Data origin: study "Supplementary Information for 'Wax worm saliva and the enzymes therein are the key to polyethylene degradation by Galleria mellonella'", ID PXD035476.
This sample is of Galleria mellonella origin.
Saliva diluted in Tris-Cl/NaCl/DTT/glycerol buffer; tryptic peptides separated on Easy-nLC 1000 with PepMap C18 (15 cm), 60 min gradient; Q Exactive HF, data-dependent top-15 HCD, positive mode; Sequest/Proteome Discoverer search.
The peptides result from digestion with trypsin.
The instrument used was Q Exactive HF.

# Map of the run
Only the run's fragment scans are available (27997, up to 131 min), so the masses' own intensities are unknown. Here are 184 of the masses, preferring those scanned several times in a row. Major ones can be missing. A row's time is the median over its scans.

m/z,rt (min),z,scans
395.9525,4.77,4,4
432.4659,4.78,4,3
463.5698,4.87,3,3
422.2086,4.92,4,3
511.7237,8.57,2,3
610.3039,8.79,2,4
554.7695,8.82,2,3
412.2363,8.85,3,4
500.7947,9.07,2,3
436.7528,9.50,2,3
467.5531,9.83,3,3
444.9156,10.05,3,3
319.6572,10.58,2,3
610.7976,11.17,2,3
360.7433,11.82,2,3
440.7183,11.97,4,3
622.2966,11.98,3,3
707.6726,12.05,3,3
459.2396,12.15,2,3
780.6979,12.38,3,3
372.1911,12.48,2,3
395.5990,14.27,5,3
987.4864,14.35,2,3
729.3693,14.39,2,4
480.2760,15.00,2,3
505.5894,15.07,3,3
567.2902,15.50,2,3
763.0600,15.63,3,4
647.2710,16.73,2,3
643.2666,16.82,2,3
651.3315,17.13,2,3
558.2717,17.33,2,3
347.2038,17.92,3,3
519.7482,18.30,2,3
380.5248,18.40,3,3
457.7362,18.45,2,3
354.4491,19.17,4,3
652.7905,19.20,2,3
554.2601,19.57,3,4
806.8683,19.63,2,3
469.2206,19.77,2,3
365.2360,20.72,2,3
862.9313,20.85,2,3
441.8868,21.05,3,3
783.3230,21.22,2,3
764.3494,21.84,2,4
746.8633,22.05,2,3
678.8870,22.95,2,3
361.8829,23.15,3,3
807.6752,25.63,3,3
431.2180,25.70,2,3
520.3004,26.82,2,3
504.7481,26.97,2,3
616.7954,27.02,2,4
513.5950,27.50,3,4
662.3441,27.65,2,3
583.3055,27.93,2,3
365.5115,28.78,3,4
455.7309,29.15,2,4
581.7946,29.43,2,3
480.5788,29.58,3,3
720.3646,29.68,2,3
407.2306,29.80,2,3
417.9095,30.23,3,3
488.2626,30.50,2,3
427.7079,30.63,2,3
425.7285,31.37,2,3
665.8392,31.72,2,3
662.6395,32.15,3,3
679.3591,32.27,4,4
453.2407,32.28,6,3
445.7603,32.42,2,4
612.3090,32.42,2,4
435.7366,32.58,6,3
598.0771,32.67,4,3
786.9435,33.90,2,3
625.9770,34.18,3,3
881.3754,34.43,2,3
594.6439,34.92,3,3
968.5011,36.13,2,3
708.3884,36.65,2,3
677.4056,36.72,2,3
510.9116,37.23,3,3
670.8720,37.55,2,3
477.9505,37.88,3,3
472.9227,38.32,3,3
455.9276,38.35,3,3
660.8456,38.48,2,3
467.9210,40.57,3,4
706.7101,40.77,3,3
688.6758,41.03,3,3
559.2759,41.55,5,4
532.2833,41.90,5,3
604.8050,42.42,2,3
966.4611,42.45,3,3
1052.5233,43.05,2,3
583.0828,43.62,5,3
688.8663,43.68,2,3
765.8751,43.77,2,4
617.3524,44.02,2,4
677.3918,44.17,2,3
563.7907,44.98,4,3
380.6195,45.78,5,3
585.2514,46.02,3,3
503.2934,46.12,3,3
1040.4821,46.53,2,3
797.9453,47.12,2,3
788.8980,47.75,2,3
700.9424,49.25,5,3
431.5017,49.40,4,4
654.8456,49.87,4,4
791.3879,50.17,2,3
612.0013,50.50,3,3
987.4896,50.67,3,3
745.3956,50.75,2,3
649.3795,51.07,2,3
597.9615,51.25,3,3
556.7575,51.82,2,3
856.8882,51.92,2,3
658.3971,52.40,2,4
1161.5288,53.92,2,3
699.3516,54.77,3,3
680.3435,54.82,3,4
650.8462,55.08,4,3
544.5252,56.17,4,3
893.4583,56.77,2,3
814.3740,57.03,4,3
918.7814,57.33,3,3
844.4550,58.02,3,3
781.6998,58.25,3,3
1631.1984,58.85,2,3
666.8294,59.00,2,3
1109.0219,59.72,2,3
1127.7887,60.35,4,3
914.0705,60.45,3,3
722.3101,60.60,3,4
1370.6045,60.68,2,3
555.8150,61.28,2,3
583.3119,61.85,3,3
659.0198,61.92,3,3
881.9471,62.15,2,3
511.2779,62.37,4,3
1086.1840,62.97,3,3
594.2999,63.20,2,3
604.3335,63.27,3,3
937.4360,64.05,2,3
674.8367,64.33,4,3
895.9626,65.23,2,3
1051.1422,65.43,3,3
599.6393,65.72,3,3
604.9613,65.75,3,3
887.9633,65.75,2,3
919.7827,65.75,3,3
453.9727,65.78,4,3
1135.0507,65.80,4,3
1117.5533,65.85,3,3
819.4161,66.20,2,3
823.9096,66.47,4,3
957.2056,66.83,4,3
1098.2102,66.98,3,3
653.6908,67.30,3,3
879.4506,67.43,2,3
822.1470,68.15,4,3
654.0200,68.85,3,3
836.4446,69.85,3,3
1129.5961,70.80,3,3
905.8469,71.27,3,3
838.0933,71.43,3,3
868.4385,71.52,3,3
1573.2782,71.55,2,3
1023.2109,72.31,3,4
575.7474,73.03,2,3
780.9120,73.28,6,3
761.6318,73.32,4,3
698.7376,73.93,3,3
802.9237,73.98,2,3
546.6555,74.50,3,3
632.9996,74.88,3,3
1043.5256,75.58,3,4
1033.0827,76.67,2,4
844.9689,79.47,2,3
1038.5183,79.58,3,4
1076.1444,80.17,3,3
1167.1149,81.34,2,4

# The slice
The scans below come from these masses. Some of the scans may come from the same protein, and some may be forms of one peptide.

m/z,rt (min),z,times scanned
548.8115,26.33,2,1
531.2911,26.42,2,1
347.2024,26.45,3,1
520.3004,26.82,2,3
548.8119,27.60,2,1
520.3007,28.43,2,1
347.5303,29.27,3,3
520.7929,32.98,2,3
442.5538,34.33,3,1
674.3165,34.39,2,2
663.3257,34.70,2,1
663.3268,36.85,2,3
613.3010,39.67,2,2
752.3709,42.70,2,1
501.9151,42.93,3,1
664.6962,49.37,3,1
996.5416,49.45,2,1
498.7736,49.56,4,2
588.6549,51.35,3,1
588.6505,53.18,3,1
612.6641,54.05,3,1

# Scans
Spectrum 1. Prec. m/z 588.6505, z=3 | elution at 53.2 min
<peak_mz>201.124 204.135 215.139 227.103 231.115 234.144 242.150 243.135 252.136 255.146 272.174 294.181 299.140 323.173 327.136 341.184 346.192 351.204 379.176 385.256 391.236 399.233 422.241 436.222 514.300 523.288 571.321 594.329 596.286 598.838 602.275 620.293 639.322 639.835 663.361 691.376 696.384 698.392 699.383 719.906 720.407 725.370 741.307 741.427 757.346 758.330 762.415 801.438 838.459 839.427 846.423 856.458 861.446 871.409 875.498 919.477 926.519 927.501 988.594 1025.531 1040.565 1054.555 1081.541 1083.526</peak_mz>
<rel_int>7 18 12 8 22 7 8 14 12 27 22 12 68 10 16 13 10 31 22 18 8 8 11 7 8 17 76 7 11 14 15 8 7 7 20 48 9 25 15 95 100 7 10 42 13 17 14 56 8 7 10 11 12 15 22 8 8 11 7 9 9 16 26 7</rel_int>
Peak assignments:
272.174,y2
385.256,y3
514.300,y4
571.321,y5
741.427,y7
926.519,y9
327.136,b2
725.370,b5
838.459,b6
255.146,y2-NH3
299.140,a2
Candidate: YYLERLANGLGEIPR - 90%
Probably co-isolated: QFNFTHILAPATAFGK (3+), giving y2 204.135, y3 351.204, y4 422.241, y5 523.288, y6 594.329, y7 691.376, y8 762.415, y9 875.498, y10 988.594

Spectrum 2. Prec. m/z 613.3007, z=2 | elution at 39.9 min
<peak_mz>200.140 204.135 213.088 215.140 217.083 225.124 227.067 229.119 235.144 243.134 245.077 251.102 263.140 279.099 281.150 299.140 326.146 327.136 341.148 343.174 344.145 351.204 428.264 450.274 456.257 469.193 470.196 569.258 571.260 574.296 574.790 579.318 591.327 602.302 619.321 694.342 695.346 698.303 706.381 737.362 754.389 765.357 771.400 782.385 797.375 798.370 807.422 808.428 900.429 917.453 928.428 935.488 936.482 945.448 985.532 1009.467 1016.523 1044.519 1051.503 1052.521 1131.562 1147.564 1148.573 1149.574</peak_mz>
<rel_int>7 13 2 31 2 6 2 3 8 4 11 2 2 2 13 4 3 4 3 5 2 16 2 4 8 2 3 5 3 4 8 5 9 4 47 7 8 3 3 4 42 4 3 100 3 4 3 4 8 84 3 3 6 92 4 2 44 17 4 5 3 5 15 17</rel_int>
Peak assignments:
281.150,y2
343.174,b3
456.257,b4
619.321,b5
782.385,b6
945.448,b7
1044.519,b8
263.140,y2-H2O
326.146,b3-NH3
765.357,b6-NH3
928.428,b7-NH3
428.264,a4
591.327,a5
754.389,a6
917.453,a7
1016.523,a8
569.258,EIYY internal
Candidate: RGEIYYYVY - 99%

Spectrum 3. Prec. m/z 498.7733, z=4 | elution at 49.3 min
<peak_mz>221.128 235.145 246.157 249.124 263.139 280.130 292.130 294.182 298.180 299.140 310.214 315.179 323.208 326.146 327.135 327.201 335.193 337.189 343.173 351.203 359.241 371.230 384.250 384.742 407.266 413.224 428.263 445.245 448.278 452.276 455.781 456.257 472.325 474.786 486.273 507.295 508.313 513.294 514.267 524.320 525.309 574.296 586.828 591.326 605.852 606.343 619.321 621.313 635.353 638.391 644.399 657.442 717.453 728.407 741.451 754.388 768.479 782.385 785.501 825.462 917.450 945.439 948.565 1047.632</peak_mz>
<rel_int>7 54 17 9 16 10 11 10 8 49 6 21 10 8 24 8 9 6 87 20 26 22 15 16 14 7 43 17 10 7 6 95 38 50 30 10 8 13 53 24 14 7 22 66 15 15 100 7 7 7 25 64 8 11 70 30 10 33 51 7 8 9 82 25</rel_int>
Relative to scan 2, this peptide measures about 766.48 Da heavier. The peaks in common include that scan's b3, b4, b5 and b6. Moved by the same mass: that scan's y2 to 1047.632 (y8 here).
Peak assignments:
246.157,y2
359.241,y3
472.325,y4
657.442,y5
785.501,y6
948.565,y7
474.786,y7++
1047.632,y8
524.320,y8++
605.852,y9++
825.462,y12++
343.173,b3
456.257,b4
619.321,b5
782.385,b6
768.479,y6-NH3
384.742,y6-NH3++
326.146,b3-NH3
315.179,a3
428.263,a4
591.326,a5
754.388,a6
235.145,YV-CO internal
263.139,YV internal
292.130,YQ internal
299.140,YY-CO internal
327.135,YY internal
Candidate: RGEIYYYVYQK[Carbamidomethyl]ILAR - 90%

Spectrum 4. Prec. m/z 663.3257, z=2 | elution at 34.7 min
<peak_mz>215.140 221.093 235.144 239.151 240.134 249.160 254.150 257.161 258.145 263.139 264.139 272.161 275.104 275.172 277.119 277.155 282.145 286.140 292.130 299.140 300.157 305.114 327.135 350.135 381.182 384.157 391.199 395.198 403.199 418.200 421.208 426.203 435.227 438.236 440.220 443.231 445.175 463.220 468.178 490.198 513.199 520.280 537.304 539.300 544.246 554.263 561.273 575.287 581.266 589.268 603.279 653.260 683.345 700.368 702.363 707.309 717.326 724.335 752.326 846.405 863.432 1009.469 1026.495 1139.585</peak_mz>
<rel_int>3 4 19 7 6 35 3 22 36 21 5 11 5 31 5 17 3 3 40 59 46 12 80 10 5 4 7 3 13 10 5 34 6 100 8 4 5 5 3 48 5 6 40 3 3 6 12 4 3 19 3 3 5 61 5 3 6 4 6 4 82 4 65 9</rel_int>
Peak assignments:
275.172,y2
438.236,y3
537.304,y4
700.368,y5
863.432,y6
1026.495,y7
1139.585,y8
300.157,b3
463.220,b4
257.161,y2-H2O
258.145,y2-NH3
421.208,y3-NH3
520.280,y4-NH3
683.345,y5-NH3
846.405,y6-NH3
1009.469,y7-NH3
282.145,b3-H2O
272.161,a3
435.227,a4
235.144,YV-CO internal
249.160,IY-CO internal
263.139,YV internal
277.155,IY internal
292.130,YQ internal
299.140,YY-CO internal
327.135,YY internal
391.199,VYQ internal
426.203,YYV internal
440.220,IYY internal
490.198,YYY internal
554.263,YVYQ internal
589.268,YYYV internal
603.279,IYYY internal
Candidate: GEIYYYVYQK - 99%

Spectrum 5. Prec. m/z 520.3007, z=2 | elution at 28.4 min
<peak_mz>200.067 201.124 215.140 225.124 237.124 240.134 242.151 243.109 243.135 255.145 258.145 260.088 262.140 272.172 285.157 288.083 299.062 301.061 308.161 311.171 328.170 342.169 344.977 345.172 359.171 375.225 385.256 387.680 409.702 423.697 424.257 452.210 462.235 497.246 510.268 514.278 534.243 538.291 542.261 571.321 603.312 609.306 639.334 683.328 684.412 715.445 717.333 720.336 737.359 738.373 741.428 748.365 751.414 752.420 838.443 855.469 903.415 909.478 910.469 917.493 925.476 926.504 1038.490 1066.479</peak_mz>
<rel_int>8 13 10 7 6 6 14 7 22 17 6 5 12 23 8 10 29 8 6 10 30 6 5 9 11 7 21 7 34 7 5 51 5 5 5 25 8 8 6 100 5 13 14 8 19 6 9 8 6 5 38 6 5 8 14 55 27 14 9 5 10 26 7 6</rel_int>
Compared with scan 1, this peptide measures about 724.34 Da lighter. The peaks in common include that scan's y2, y3, y5, y7 and y9.
Peak assignments:
272.172,y2
385.256,y3
571.321,y5
684.412,y6
741.428,y7
855.469,y8
926.504,y9
255.145,y2-NH3
838.443,y8-NH3
909.478,y9-NH3
243.109,ANG internal
285.157,NGL internal
Candidate: LANGLGEIPR - 99%

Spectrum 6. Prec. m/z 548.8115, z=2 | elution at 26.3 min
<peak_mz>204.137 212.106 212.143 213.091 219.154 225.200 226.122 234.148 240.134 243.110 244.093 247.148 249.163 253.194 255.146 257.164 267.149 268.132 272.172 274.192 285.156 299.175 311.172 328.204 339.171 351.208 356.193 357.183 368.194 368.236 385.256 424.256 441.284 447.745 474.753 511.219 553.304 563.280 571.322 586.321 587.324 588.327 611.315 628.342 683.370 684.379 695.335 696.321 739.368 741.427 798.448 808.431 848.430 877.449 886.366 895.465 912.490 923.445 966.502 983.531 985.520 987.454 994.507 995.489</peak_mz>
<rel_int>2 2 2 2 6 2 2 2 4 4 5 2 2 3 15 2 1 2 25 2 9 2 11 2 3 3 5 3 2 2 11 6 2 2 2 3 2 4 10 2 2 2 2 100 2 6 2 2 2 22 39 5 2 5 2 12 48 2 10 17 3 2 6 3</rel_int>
Relative to scan 5, this peptide measures about 57.02 Da heavier. Shared peaks include that scan's y2 and y3. Shifted by that mass: scan 5's y5 to 628.342, y6 to 741.427, y7 to 798.448, y8 to 912.490, y9 to 983.531.
Peak assignments:
272.172,y2
385.256,y3
571.322,y4
628.342,y5
741.427,y6
798.448,y7
912.490,y8
983.531,y9
299.175,b3
356.193,b4
255.146,y2-NH3
553.304,y4-H2O
611.315,y5-NH3
895.465,y8-NH3
447.745,y8-H2O++
966.502,y9-NH3
695.335,b7-NH3
243.110,ANG internal
244.093,GE[Carbamidomethyl] internal
285.156,NGL internal
Candidate: LANGLGE[Carbamidomethyl]IPR - 90%

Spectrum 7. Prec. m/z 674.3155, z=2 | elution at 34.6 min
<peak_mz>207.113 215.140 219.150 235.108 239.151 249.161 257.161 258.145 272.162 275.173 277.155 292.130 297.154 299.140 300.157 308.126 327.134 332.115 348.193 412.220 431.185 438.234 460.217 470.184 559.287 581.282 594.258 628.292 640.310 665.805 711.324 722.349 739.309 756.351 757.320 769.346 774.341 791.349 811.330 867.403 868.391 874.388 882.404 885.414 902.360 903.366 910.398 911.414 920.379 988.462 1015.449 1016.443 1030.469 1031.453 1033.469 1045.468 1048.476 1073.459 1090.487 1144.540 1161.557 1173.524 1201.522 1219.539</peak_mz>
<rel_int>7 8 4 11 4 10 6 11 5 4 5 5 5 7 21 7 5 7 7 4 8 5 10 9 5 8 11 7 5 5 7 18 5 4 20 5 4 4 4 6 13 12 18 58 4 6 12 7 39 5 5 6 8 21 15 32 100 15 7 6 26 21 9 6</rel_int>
Peak assignments: none
Candidate: none found

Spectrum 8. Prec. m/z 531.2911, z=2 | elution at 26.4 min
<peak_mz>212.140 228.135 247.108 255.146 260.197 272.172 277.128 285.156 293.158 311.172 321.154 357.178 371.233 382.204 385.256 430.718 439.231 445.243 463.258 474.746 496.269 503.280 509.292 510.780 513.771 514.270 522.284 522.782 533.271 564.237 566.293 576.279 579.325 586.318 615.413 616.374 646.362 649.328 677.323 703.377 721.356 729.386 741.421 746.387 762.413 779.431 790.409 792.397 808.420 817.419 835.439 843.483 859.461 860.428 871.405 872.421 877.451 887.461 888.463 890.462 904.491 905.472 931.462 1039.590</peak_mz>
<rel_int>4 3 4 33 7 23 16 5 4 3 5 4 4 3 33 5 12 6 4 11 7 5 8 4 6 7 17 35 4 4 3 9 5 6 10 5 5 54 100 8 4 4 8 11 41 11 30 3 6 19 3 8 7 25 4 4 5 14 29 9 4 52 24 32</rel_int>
Relative to scan 5, the neutral mass is about 21.98 Da heavier. Recurring here: scan 5's y2 and y3. Moved by the same mass: scan 5's y8 to 877.451.
Peak assignments:
272.172,y2
385.256,y3
382.204,y7++
877.451,y8
439.231,y8++
474.746,y9++
677.323,b7
790.409,b8
887.461,b9
255.146,y2-NH3
576.279,y5-NH3
746.387,y7-NH3
860.428,y8-NH3
430.718,y8-NH3++
931.462,y9-NH3
649.328,a7
762.413,a8
859.461,a9
522.284,precursor-H2O++
522.782,precursor-NH3++
228.135,GLG internal
285.156,NGL internal
Candidate: LANGLGEIPR with a sodium ion in place of a proton (+21.982 Da); the site is not settled - 90%

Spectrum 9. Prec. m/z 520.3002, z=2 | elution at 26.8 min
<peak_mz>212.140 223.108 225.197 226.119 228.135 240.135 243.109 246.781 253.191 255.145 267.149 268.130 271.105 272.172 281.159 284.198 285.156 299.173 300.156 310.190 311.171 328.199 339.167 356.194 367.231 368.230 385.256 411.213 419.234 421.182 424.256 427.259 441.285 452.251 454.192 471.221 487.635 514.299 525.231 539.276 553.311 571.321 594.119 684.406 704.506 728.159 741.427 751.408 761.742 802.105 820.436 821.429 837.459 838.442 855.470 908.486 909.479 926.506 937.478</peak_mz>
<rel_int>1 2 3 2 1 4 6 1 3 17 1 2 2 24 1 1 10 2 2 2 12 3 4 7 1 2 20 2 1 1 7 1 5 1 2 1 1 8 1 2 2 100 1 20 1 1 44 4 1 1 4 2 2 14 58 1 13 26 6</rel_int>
Same precursor as scan 5, but 2 min earlier. Recurring here: scan 5's y2, y3, y5, y6, y7, y8 and y9.
Peak assignments:
272.172,y2
385.256,y3
514.299,y4
571.321,y5
684.406,y6
741.427,y7
855.470,y8
926.506,y9
299.173,b3
356.194,b4
255.145,y2-NH3
368.230,y3-NH3
553.311,y5-H2O
837.459,y8-H2O
838.442,y8-NH3
419.234,y8-H2O++
909.479,y9-NH3
281.159,b3-H2O
339.167,b4-NH3
452.251,b5-NH3
328.199,a4
228.135,GLG internal
243.109,ANG internal
285.156,NGL internal
300.156,LGE internal
Candidate: LANGLGEIPR - 99%

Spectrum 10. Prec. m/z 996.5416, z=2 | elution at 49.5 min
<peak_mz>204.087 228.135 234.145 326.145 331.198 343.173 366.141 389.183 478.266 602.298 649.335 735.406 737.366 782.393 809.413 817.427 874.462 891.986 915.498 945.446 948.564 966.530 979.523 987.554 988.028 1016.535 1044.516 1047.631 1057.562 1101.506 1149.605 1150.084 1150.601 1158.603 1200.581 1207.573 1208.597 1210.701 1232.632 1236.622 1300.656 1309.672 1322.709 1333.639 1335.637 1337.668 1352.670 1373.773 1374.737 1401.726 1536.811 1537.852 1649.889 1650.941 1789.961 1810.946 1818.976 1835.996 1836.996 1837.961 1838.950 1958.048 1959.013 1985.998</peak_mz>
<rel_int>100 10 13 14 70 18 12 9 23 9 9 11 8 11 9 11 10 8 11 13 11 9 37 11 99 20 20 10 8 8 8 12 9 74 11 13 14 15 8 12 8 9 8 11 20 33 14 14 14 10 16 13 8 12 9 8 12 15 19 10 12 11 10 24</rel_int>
Same neutral mass as scan 3, at another charge and at about the same time. Shared peaks include scan 3's b3, b6, y7 and y8.
Peak assignments:
948.564,y7
1047.631,y8
1210.701,y9
1373.773,y10
1536.811,y11
1649.889,y12
1835.996,y14
343.173,b3
782.393,b6
945.446,b7
1044.516,b8
1207.573,b9
1335.637,b10
817.427,b12++
1818.976,y14-NH3
326.145,b3-NH3
602.298,b5-NH3
988.028,precursor-NH3++
1836.996,y14 13C
Candidate: RGEIYYYVYQK[Carbamidomethyl]ILAR - 70% / something unlisted - 30%

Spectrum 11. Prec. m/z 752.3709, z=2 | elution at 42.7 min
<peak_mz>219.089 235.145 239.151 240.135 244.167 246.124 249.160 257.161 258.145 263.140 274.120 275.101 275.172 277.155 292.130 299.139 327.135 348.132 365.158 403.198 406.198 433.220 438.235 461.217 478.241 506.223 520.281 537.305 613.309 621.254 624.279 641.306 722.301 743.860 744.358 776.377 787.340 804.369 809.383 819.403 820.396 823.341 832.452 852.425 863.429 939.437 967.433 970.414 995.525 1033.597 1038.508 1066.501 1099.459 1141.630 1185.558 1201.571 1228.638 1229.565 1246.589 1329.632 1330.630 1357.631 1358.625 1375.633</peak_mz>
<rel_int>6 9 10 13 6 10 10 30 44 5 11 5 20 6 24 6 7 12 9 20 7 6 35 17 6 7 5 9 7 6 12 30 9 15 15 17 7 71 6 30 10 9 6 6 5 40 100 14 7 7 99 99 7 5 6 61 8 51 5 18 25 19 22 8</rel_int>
Against scan 4, the neutral mass is about 178.09 Da heavier. Shared peaks include scan 4's y2, y3, y4 and y6. Moved by the same mass: that scan's b3 to 478.241 (b4 here), b4 to 641.306 (b5 here).
Peak assignments:
275.172,y2
438.235,y3
537.305,y4
863.429,y6
365.158,b3
478.241,b4
641.306,b5
804.369,b6
967.433,b7
1066.501,b8
1229.565,b9
1357.631,b10
257.161,y2-H2O
258.145,y2-NH3
520.281,y4-NH3
1329.632,y10-H2O
348.132,b3-NH3
461.217,b4-NH3
624.279,b5-NH3
787.340,b6-NH3
613.309,a5
776.377,a6
939.437,a7
1038.508,a8
1201.571,a9
743.860,precursor-NH3++
235.145,YV-CO internal
249.160,IY-CO internal
263.140,YV internal
277.155,IY internal
292.130,YQ internal
299.139,YY-CO internal
327.135,YY internal
744.358,precursor-NH3++ 13C
1330.630,y10-H2O 13C
1358.625,b10 13C
Candidate: RGEIYYYVYQK with a sodium ion in place of a proton (+21.982 Da); the site is not settled - 90%

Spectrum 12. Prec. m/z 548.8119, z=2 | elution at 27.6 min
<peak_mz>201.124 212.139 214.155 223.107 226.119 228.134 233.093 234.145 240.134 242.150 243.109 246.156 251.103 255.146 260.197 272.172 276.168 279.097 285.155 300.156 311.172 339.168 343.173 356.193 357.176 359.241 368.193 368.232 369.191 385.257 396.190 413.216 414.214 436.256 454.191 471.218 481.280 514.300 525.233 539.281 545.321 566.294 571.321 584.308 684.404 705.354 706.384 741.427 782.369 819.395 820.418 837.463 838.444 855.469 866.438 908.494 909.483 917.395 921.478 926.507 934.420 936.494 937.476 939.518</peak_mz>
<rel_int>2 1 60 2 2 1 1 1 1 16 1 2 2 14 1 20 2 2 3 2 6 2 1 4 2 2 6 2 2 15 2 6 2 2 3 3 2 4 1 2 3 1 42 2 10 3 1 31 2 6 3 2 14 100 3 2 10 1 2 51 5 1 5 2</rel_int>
Relative to scan 5, the neutral mass is about 57.02 Da heavier. Shared peaks include that scan's y2, y3, y5, y6, y7, y8 and y9.
Peak assignments:
272.172,y2
385.257,y3
514.300,y4
571.321,y5
684.404,y6
741.427,y7
855.469,y8
926.507,y9
242.150,b2
356.193,b3
413.216,b4
255.146,y2-NH3
368.232,y3-NH3
837.463,y8-H2O
838.444,y8-NH3
908.494,y9-H2O
909.483,y9-NH3
339.168,b3-NH3
396.190,b4-NH3
566.294,b6-NH3
214.155,a2
228.134,GLG internal
243.109,ANG internal
285.155,NGL internal
300.156,LGE internal
357.176,GLGE internal
Candidate: [Carbamidomethyl]-LANGLGEIPR - 75% / something unlisted - 25%

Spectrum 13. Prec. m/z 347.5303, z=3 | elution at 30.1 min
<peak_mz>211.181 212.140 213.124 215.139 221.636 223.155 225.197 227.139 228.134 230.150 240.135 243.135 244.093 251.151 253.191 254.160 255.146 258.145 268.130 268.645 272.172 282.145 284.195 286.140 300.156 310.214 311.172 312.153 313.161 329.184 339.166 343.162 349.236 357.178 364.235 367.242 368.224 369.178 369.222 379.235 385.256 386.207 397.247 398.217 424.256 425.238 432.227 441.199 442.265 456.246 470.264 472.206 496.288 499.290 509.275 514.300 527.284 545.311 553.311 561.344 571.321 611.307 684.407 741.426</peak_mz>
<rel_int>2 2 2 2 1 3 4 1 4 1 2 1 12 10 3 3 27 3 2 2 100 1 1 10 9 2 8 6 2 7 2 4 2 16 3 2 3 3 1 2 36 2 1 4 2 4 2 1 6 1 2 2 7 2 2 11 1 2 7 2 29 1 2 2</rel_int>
Against scan 5, this peptide measures about 0.98 Da heavier. The peaks in common include that scan's y2, y3, y5, y6 and y7.
Peak assignments:
272.172,y2
385.256,y3
514.300,y4
571.321,y5
684.407,y6
741.426,y7
300.156,b3
357.178,b4
470.264,b5
527.284,b6
254.160,y2-H2O
255.146,y2-NH3
496.288,y4-H2O
553.311,y5-H2O
282.145,b3-H2O
339.166,b4-H2O
509.275,b6-H2O
329.184,a4
442.265,a5
499.290,a6
215.139,EI-CO internal
228.134,GLG internal
243.135,EI internal
244.093,AN[Deamidated]G internal
286.140,N[Deamidated]GL internal
343.162,N[Deamidated]GLG internal
Candidate: LAN[Deamidated]GLGEIPR - 95%

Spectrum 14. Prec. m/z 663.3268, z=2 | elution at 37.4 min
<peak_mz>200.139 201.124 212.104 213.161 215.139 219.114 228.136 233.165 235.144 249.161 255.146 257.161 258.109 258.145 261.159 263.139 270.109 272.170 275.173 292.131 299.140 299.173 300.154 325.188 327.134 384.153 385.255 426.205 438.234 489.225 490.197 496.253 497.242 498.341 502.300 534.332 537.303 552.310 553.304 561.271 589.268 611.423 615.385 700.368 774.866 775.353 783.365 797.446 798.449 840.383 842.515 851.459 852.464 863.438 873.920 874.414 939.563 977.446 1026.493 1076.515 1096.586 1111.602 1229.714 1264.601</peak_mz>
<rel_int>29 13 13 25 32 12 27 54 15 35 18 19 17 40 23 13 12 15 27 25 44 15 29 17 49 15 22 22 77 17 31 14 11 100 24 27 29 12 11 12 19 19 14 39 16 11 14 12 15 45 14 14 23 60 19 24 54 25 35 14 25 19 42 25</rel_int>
The same precursor as scan 4, but 3 min later. Recurring here: that scan's b3, y2, y3, y4, y5, y6 and y7.
Peak assignments:
275.173,y2
438.234,y3
537.303,y4
700.368,y5
863.438,y6
1026.493,y7
300.154,b3
257.161,y2-H2O
258.145,y2-NH3
426.205,YYV internal
490.197,YYY internal
589.268,YYYV internal
Candidate: GEIYYYVYQK - 99%

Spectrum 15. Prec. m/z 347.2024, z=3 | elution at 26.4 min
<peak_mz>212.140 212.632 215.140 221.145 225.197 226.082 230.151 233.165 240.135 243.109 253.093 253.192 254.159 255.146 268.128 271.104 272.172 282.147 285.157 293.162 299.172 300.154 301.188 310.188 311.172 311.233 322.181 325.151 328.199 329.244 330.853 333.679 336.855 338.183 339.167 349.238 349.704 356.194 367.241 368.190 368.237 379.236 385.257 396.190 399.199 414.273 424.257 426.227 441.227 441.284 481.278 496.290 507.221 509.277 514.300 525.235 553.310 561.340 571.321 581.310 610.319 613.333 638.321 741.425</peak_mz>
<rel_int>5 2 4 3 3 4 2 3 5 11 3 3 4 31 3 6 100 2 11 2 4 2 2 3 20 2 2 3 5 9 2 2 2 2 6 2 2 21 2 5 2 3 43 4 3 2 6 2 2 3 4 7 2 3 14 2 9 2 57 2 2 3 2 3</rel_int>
Same neutral mass as scan 9, at another charge and at about the same time. Shared peaks include scan 9's b3, b4, y2, y3, y4, y5 and y7.
Peak assignments:
272.172,y2
385.257,y3
514.300,y4
571.321,y5
741.425,y7
299.172,b3
356.194,b4
255.146,y2-NH3
496.290,y4-H2O
553.310,y5-H2O
282.147,b3-NH3
338.183,b4-H2O
339.167,b4-NH3
509.277,b6-NH3
638.321,b7-NH3
328.199,a4
243.109,ANG internal
285.157,NGL internal
300.154,LGE internal
Candidate: LANGLGEIPR - 99%

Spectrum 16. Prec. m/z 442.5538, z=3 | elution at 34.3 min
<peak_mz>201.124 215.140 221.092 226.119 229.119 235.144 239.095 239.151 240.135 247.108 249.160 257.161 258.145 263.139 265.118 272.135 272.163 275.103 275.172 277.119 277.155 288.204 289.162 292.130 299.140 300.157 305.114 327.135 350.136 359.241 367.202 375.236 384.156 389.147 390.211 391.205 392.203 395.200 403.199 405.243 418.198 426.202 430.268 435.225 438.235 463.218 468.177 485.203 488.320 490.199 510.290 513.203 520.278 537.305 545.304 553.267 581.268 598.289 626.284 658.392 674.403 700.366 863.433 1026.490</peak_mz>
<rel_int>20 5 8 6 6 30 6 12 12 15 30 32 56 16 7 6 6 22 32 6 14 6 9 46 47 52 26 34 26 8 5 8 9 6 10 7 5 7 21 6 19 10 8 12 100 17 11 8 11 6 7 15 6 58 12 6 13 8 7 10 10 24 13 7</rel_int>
The same neutral mass as scan 14, at another charge, but 3 min earlier. Shared peaks include that scan's b3, y2, y3, y4, y5, y6 and y7.
Peak assignments:
275.172,y2
438.235,y3
537.305,y4
700.366,y5
863.433,y6
1026.490,y7
300.157,b3
463.218,b4
626.284,b5
257.161,y2-H2O
258.145,y2-NH3
520.278,y4-NH3
272.163,a3
435.225,a4
598.289,a5
426.202,YYV internal
490.199,YYY internal
Candidate: GEIYYYVYQK - 99%

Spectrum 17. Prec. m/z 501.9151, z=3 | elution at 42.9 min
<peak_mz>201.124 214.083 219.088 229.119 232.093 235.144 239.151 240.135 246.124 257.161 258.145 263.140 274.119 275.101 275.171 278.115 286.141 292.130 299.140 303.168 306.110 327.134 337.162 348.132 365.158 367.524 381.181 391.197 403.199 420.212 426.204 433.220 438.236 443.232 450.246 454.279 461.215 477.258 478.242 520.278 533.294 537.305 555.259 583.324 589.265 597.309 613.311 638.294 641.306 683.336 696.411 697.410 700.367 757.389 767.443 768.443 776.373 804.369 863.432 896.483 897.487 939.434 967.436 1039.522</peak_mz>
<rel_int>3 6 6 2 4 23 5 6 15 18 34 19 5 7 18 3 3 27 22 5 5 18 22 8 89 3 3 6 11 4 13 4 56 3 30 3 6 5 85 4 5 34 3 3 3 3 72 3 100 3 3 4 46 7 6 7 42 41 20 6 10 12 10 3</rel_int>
Same neutral mass as scan 11, in a different charge state and at about the same time. Shared peaks include scan 11's b4, b5, b6, b7, y2, y3, y4 and y6.
Peak assignments:
275.171,y2
438.236,y3
537.305,y4
700.367,y5
863.432,y6
365.158,b3
478.242,b4
641.306,b5
804.369,b6
967.436,b7
257.161,y2-H2O
258.145,y2-NH3
520.278,y4-NH3
683.336,y5-NH3
348.132,b3-NH3
461.215,b4-NH3
337.162,a3
450.246,a4
613.311,a5
776.373,a6
939.434,a7
235.144,YV-CO internal
263.140,YV internal
292.130,YQ internal
299.140,YY-CO internal
327.134,YY internal
391.197,VYQ internal
426.204,YYV internal
589.265,YYYV internal
Candidate: RGEIYYYVYQK with a sodium ion in place of a proton (+21.982 Da); the site is not settled - 90%

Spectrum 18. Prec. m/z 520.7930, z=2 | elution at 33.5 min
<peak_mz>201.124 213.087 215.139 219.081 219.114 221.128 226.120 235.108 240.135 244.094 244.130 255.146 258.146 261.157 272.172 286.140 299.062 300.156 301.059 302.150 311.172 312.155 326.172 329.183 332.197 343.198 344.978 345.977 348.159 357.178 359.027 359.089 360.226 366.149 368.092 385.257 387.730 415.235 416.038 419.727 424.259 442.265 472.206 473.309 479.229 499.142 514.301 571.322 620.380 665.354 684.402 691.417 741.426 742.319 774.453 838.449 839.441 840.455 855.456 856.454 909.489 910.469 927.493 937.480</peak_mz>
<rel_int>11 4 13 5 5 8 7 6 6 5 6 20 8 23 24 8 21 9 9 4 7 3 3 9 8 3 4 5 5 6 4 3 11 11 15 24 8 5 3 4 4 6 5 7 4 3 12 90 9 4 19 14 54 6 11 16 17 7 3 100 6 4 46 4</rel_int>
The same neutral mass as scan 13, in a different charge state, but 3 min later. The peaks in common include that scan's b3, b4, y2, y3, y4, y5, y6 and y7.
Peak assignments:
272.172,y2
385.257,y3
514.301,y4
571.322,y5
684.402,y6
741.426,y7
856.454,y8
927.493,y9
300.156,b3
357.178,b4
255.146,y2-NH3
838.449,y8-H2O
419.727,y8-H2O++
909.489,y9-H2O
910.469,y9-NH3
329.183,a4
244.094,AN[Deamidated]G internal
286.140,N[Deamidated]GL internal
Candidate: LAN[Deamidated]GLGEIPR - 99%

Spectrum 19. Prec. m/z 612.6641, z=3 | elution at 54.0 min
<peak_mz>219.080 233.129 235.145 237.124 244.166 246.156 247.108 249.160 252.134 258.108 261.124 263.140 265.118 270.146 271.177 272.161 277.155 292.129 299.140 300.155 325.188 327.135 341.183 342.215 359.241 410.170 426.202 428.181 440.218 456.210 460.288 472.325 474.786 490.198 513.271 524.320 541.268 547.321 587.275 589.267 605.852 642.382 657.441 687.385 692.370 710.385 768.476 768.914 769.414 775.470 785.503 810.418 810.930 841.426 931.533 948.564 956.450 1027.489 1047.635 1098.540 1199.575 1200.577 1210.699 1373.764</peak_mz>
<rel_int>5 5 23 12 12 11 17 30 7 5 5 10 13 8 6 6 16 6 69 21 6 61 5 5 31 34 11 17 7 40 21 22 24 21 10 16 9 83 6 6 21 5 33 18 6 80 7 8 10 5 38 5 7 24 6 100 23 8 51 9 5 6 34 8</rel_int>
Against scan 3, this peptide measures about 156.09 Da lighter. Shared peaks include scan 3's y4, y5, y6, y7, y7++, y8, y8++ and y9++. Shifted by that mass: scan 3's b4 to 300.155 (b3 here).
Peak assignments:
246.156,y2
359.241,y3
472.325,y4
657.441,y5
785.503,y6
948.564,y7
474.786,y7++
1047.635,y8
524.320,y8++
1210.699,y9
605.852,y9++
1373.764,y10
687.385,y10++
768.914,y11++
300.155,b3
342.215,y3-NH3
768.476,y6-NH3
931.533,y7-NH3
272.161,a3
426.202,YYV internal
440.218,IYY internal
490.198,YYY internal
589.267,YYYV internal
769.414,y11++ 13C
Candidate: GEIYYYVYQK[Carbamidomethyl]ILAR - 90%

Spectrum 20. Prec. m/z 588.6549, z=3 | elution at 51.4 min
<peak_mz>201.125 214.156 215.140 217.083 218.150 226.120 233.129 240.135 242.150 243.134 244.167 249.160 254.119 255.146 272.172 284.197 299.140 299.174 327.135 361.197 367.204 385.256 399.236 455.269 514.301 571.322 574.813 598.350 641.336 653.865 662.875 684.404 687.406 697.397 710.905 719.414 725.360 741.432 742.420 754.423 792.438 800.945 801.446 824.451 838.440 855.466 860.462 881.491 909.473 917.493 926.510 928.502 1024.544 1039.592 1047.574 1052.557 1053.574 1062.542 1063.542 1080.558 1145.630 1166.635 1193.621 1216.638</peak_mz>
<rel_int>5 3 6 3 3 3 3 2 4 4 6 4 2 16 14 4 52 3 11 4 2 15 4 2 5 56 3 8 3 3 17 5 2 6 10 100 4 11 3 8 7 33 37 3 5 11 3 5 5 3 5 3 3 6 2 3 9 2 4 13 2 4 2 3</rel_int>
The same precursor as scan 1, but 2 min earlier. Shared peaks include scan 1's b5, b6, y2, y3, y4, y5, y7 and y9.
Peak assignments:
272.172,y2
385.256,y3
514.301,y4
571.322,y5
684.404,y6
741.432,y7
855.466,y8
926.510,y9
1039.592,y10
598.350,y11++
662.875,y12++
719.414,y13++
800.945,y14++
327.135,b2
725.360,b5
838.440,b6
909.473,b7
1080.558,b9
1193.621,b10
255.146,y2-NH3
653.865,y12-H2O++
710.905,y13-NH3++
792.438,y14-NH3++
1062.542,b9-H2O
1063.542,b9-NH3
299.140,a2
881.491,a7
1052.557,a9
215.140,LE-CO internal
243.134,LE internal
299.174,LAN internal
399.236,LER internal
801.446,y14++ 13C
Candidate: YYLERLANGLGEIPR - 99%

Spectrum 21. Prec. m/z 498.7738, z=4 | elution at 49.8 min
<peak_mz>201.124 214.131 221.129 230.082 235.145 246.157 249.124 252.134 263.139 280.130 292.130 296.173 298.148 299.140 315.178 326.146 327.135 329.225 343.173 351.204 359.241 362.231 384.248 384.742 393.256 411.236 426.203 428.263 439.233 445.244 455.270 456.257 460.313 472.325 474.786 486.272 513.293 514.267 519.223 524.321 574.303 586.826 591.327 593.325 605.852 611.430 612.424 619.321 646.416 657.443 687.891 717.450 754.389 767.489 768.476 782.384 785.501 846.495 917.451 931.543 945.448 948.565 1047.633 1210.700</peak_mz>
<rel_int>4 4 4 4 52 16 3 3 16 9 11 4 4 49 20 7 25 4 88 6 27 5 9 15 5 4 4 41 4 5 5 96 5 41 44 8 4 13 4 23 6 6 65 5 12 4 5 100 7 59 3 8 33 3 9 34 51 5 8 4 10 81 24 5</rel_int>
The same precursor as scan 3. The peaks in common include scan 3's y4, y5, y6, y7, y7++, y8, y8++ and y9++.
Peak assignments:
246.157,y2
359.241,y3
472.325,y4
657.443,y5
329.225,y5++
785.501,y6
393.256,y6++
948.565,y7
474.786,y7++
1047.633,y8
524.321,y8++
1210.700,y9
605.852,y9++
214.131,b2
343.173,b3
456.257,b4
619.321,b5
782.384,b6
945.448,b7
768.476,y6-NH3
384.742,y6-NH3++
931.543,y7-NH3
326.146,b3-NH3
439.233,b4-NH3
315.178,a3
428.263,a4
591.327,a5
754.389,a6
917.451,a7
235.145,YV-CO internal
263.139,YV internal
292.130,YQ internal
299.140,YY-CO internal
327.135,YY internal
426.203,YYV internal
Candidate: RGEIYYYVYQK[Carbamidomethyl]ILAR - 90%

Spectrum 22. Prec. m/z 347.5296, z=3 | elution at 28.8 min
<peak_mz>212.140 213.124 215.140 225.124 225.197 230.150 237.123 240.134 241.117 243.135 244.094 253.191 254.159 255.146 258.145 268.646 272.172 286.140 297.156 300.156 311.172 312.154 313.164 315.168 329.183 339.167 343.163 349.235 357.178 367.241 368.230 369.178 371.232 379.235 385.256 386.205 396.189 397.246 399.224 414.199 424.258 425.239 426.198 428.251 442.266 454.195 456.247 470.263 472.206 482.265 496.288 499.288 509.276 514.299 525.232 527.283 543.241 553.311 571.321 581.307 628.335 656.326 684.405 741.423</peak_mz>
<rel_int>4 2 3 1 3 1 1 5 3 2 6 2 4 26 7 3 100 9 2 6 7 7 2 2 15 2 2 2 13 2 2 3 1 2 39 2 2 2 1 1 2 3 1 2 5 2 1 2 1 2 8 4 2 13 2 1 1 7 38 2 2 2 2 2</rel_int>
Same precursor as scan 13. Shared peaks include that scan's b5, b6, y2, y3, y4, y5, y6 and y7.
Peak assignments:
272.172,y2
385.256,y3
514.299,y4
571.321,y5
684.405,y6
741.423,y7
300.156,b3
357.178,b4
470.263,b5
527.283,b6
656.326,b7
254.159,y2-H2O
255.146,y2-NH3
368.230,y3-NH3
496.288,y4-H2O
553.311,y5-H2O
339.167,b4-H2O
509.276,b6-H2O
329.183,a4
442.266,a5
499.288,a6
628.335,a7
215.140,EI-CO internal
225.124,EI-H2O internal
243.135,EI internal
244.094,AN[Deamidated]G internal
286.140,N[Deamidated]GL internal
343.163,N[Deamidated]GLG internal
Candidate: LAN[Deamidated]GLGEIPR - 95%

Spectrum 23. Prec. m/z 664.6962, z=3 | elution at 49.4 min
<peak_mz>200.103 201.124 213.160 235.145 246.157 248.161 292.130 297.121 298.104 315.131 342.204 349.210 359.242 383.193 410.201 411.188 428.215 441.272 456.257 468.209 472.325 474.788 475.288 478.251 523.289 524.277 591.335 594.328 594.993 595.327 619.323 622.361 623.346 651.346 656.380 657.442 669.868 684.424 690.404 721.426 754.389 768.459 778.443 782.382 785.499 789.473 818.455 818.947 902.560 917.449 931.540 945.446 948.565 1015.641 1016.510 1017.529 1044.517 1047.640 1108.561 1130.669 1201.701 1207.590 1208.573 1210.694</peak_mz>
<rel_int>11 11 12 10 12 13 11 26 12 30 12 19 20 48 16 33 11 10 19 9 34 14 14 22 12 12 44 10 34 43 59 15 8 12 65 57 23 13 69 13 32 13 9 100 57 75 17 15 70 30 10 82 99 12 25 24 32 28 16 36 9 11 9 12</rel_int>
Same neutral mass as scan 21, in a different charge state and at about the same time. Shared peaks include that scan's y3, y4, y5, y6, y7, y7++, y8 and y9.
Peak assignments:
246.157,y2
359.242,y3
472.325,y4
657.442,y5
785.499,y6
948.565,y7
474.788,y7++
1047.640,y8
1210.694,y9
456.257,b4
619.323,b5
782.382,b6
945.446,b7
1044.517,b8
1207.590,b9
931.540,y7-NH3
754.389,a6
917.449,a7
475.288,y7++ 13C
Candidate: RGEIYYYVYQK[Carbamidomethyl]ILAR - 90%

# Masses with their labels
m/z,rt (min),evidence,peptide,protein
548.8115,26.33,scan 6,LANGLGE[Carbamidomethyl]IPR,LOC113516268
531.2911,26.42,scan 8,"LANGLGEIPR, carrying a sodium ion in place of a proton (+21.982 Da) at an undetermined site",LOC113516268
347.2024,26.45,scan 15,LANGLGEIPR,LOC113516268
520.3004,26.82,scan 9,LANGLGEIPR,LOC113516268
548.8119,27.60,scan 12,[Carbamidomethyl]-LANGLGEIPR (uncertain),"LOC113516268, if the peptide is right"
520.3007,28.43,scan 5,LANGLGEIPR,LOC113516268
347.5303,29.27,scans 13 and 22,LAN[Deamidated]GLGEIPR,LOC113516268
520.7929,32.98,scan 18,LAN[Deamidated]GLGEIPR,LOC113516268
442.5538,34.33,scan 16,GEIYYYVYQK,LOC113516268
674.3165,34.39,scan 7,unknown,-
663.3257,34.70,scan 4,GEIYYYVYQK,LOC113516268
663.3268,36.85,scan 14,GEIYYYVYQK,LOC113516268
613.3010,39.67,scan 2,RGEIYYYVY,LOC113516268
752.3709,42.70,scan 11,RGEIYYYVYQK with a sodium ion in place of a proton (+21.982 Da); the site is not settled,LOC113516268
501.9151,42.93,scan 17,"RGEIYYYVYQK, carrying a sodium ion in place of a proton (+21.982 Da) at an undetermined site",LOC113516268
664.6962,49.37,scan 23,RGEIYYYVYQK[Carbamidomethyl]ILAR,LOC113516268
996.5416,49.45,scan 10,RGEIYYYVYQK[Carbamidomethyl]ILAR (uncertain),"LOC113516268, if the peptide is right"
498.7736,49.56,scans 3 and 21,RGEIYYYVYQK[Carbamidomethyl]ILAR,LOC113516268
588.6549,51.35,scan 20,YYLERLANGLGEIPR,LOC113516268
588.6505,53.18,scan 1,YYLERLANGLGEIPR,LOC113516268
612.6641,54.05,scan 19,GEIYYYVYQK[Carbamidomethyl]ILAR,LOC113516268

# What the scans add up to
- Scans 1, 2, 3, 4, 5, 6, 8, 9, 11, 13, 14, 15, 16, 17, 18, 19, 20, 21, 22 and 23: 7 peptides of Arylphorin (LOC113516268, Q24995). These scans cover residues 262-291 of its 702 residues. Scans 10 and 12 may belong here too.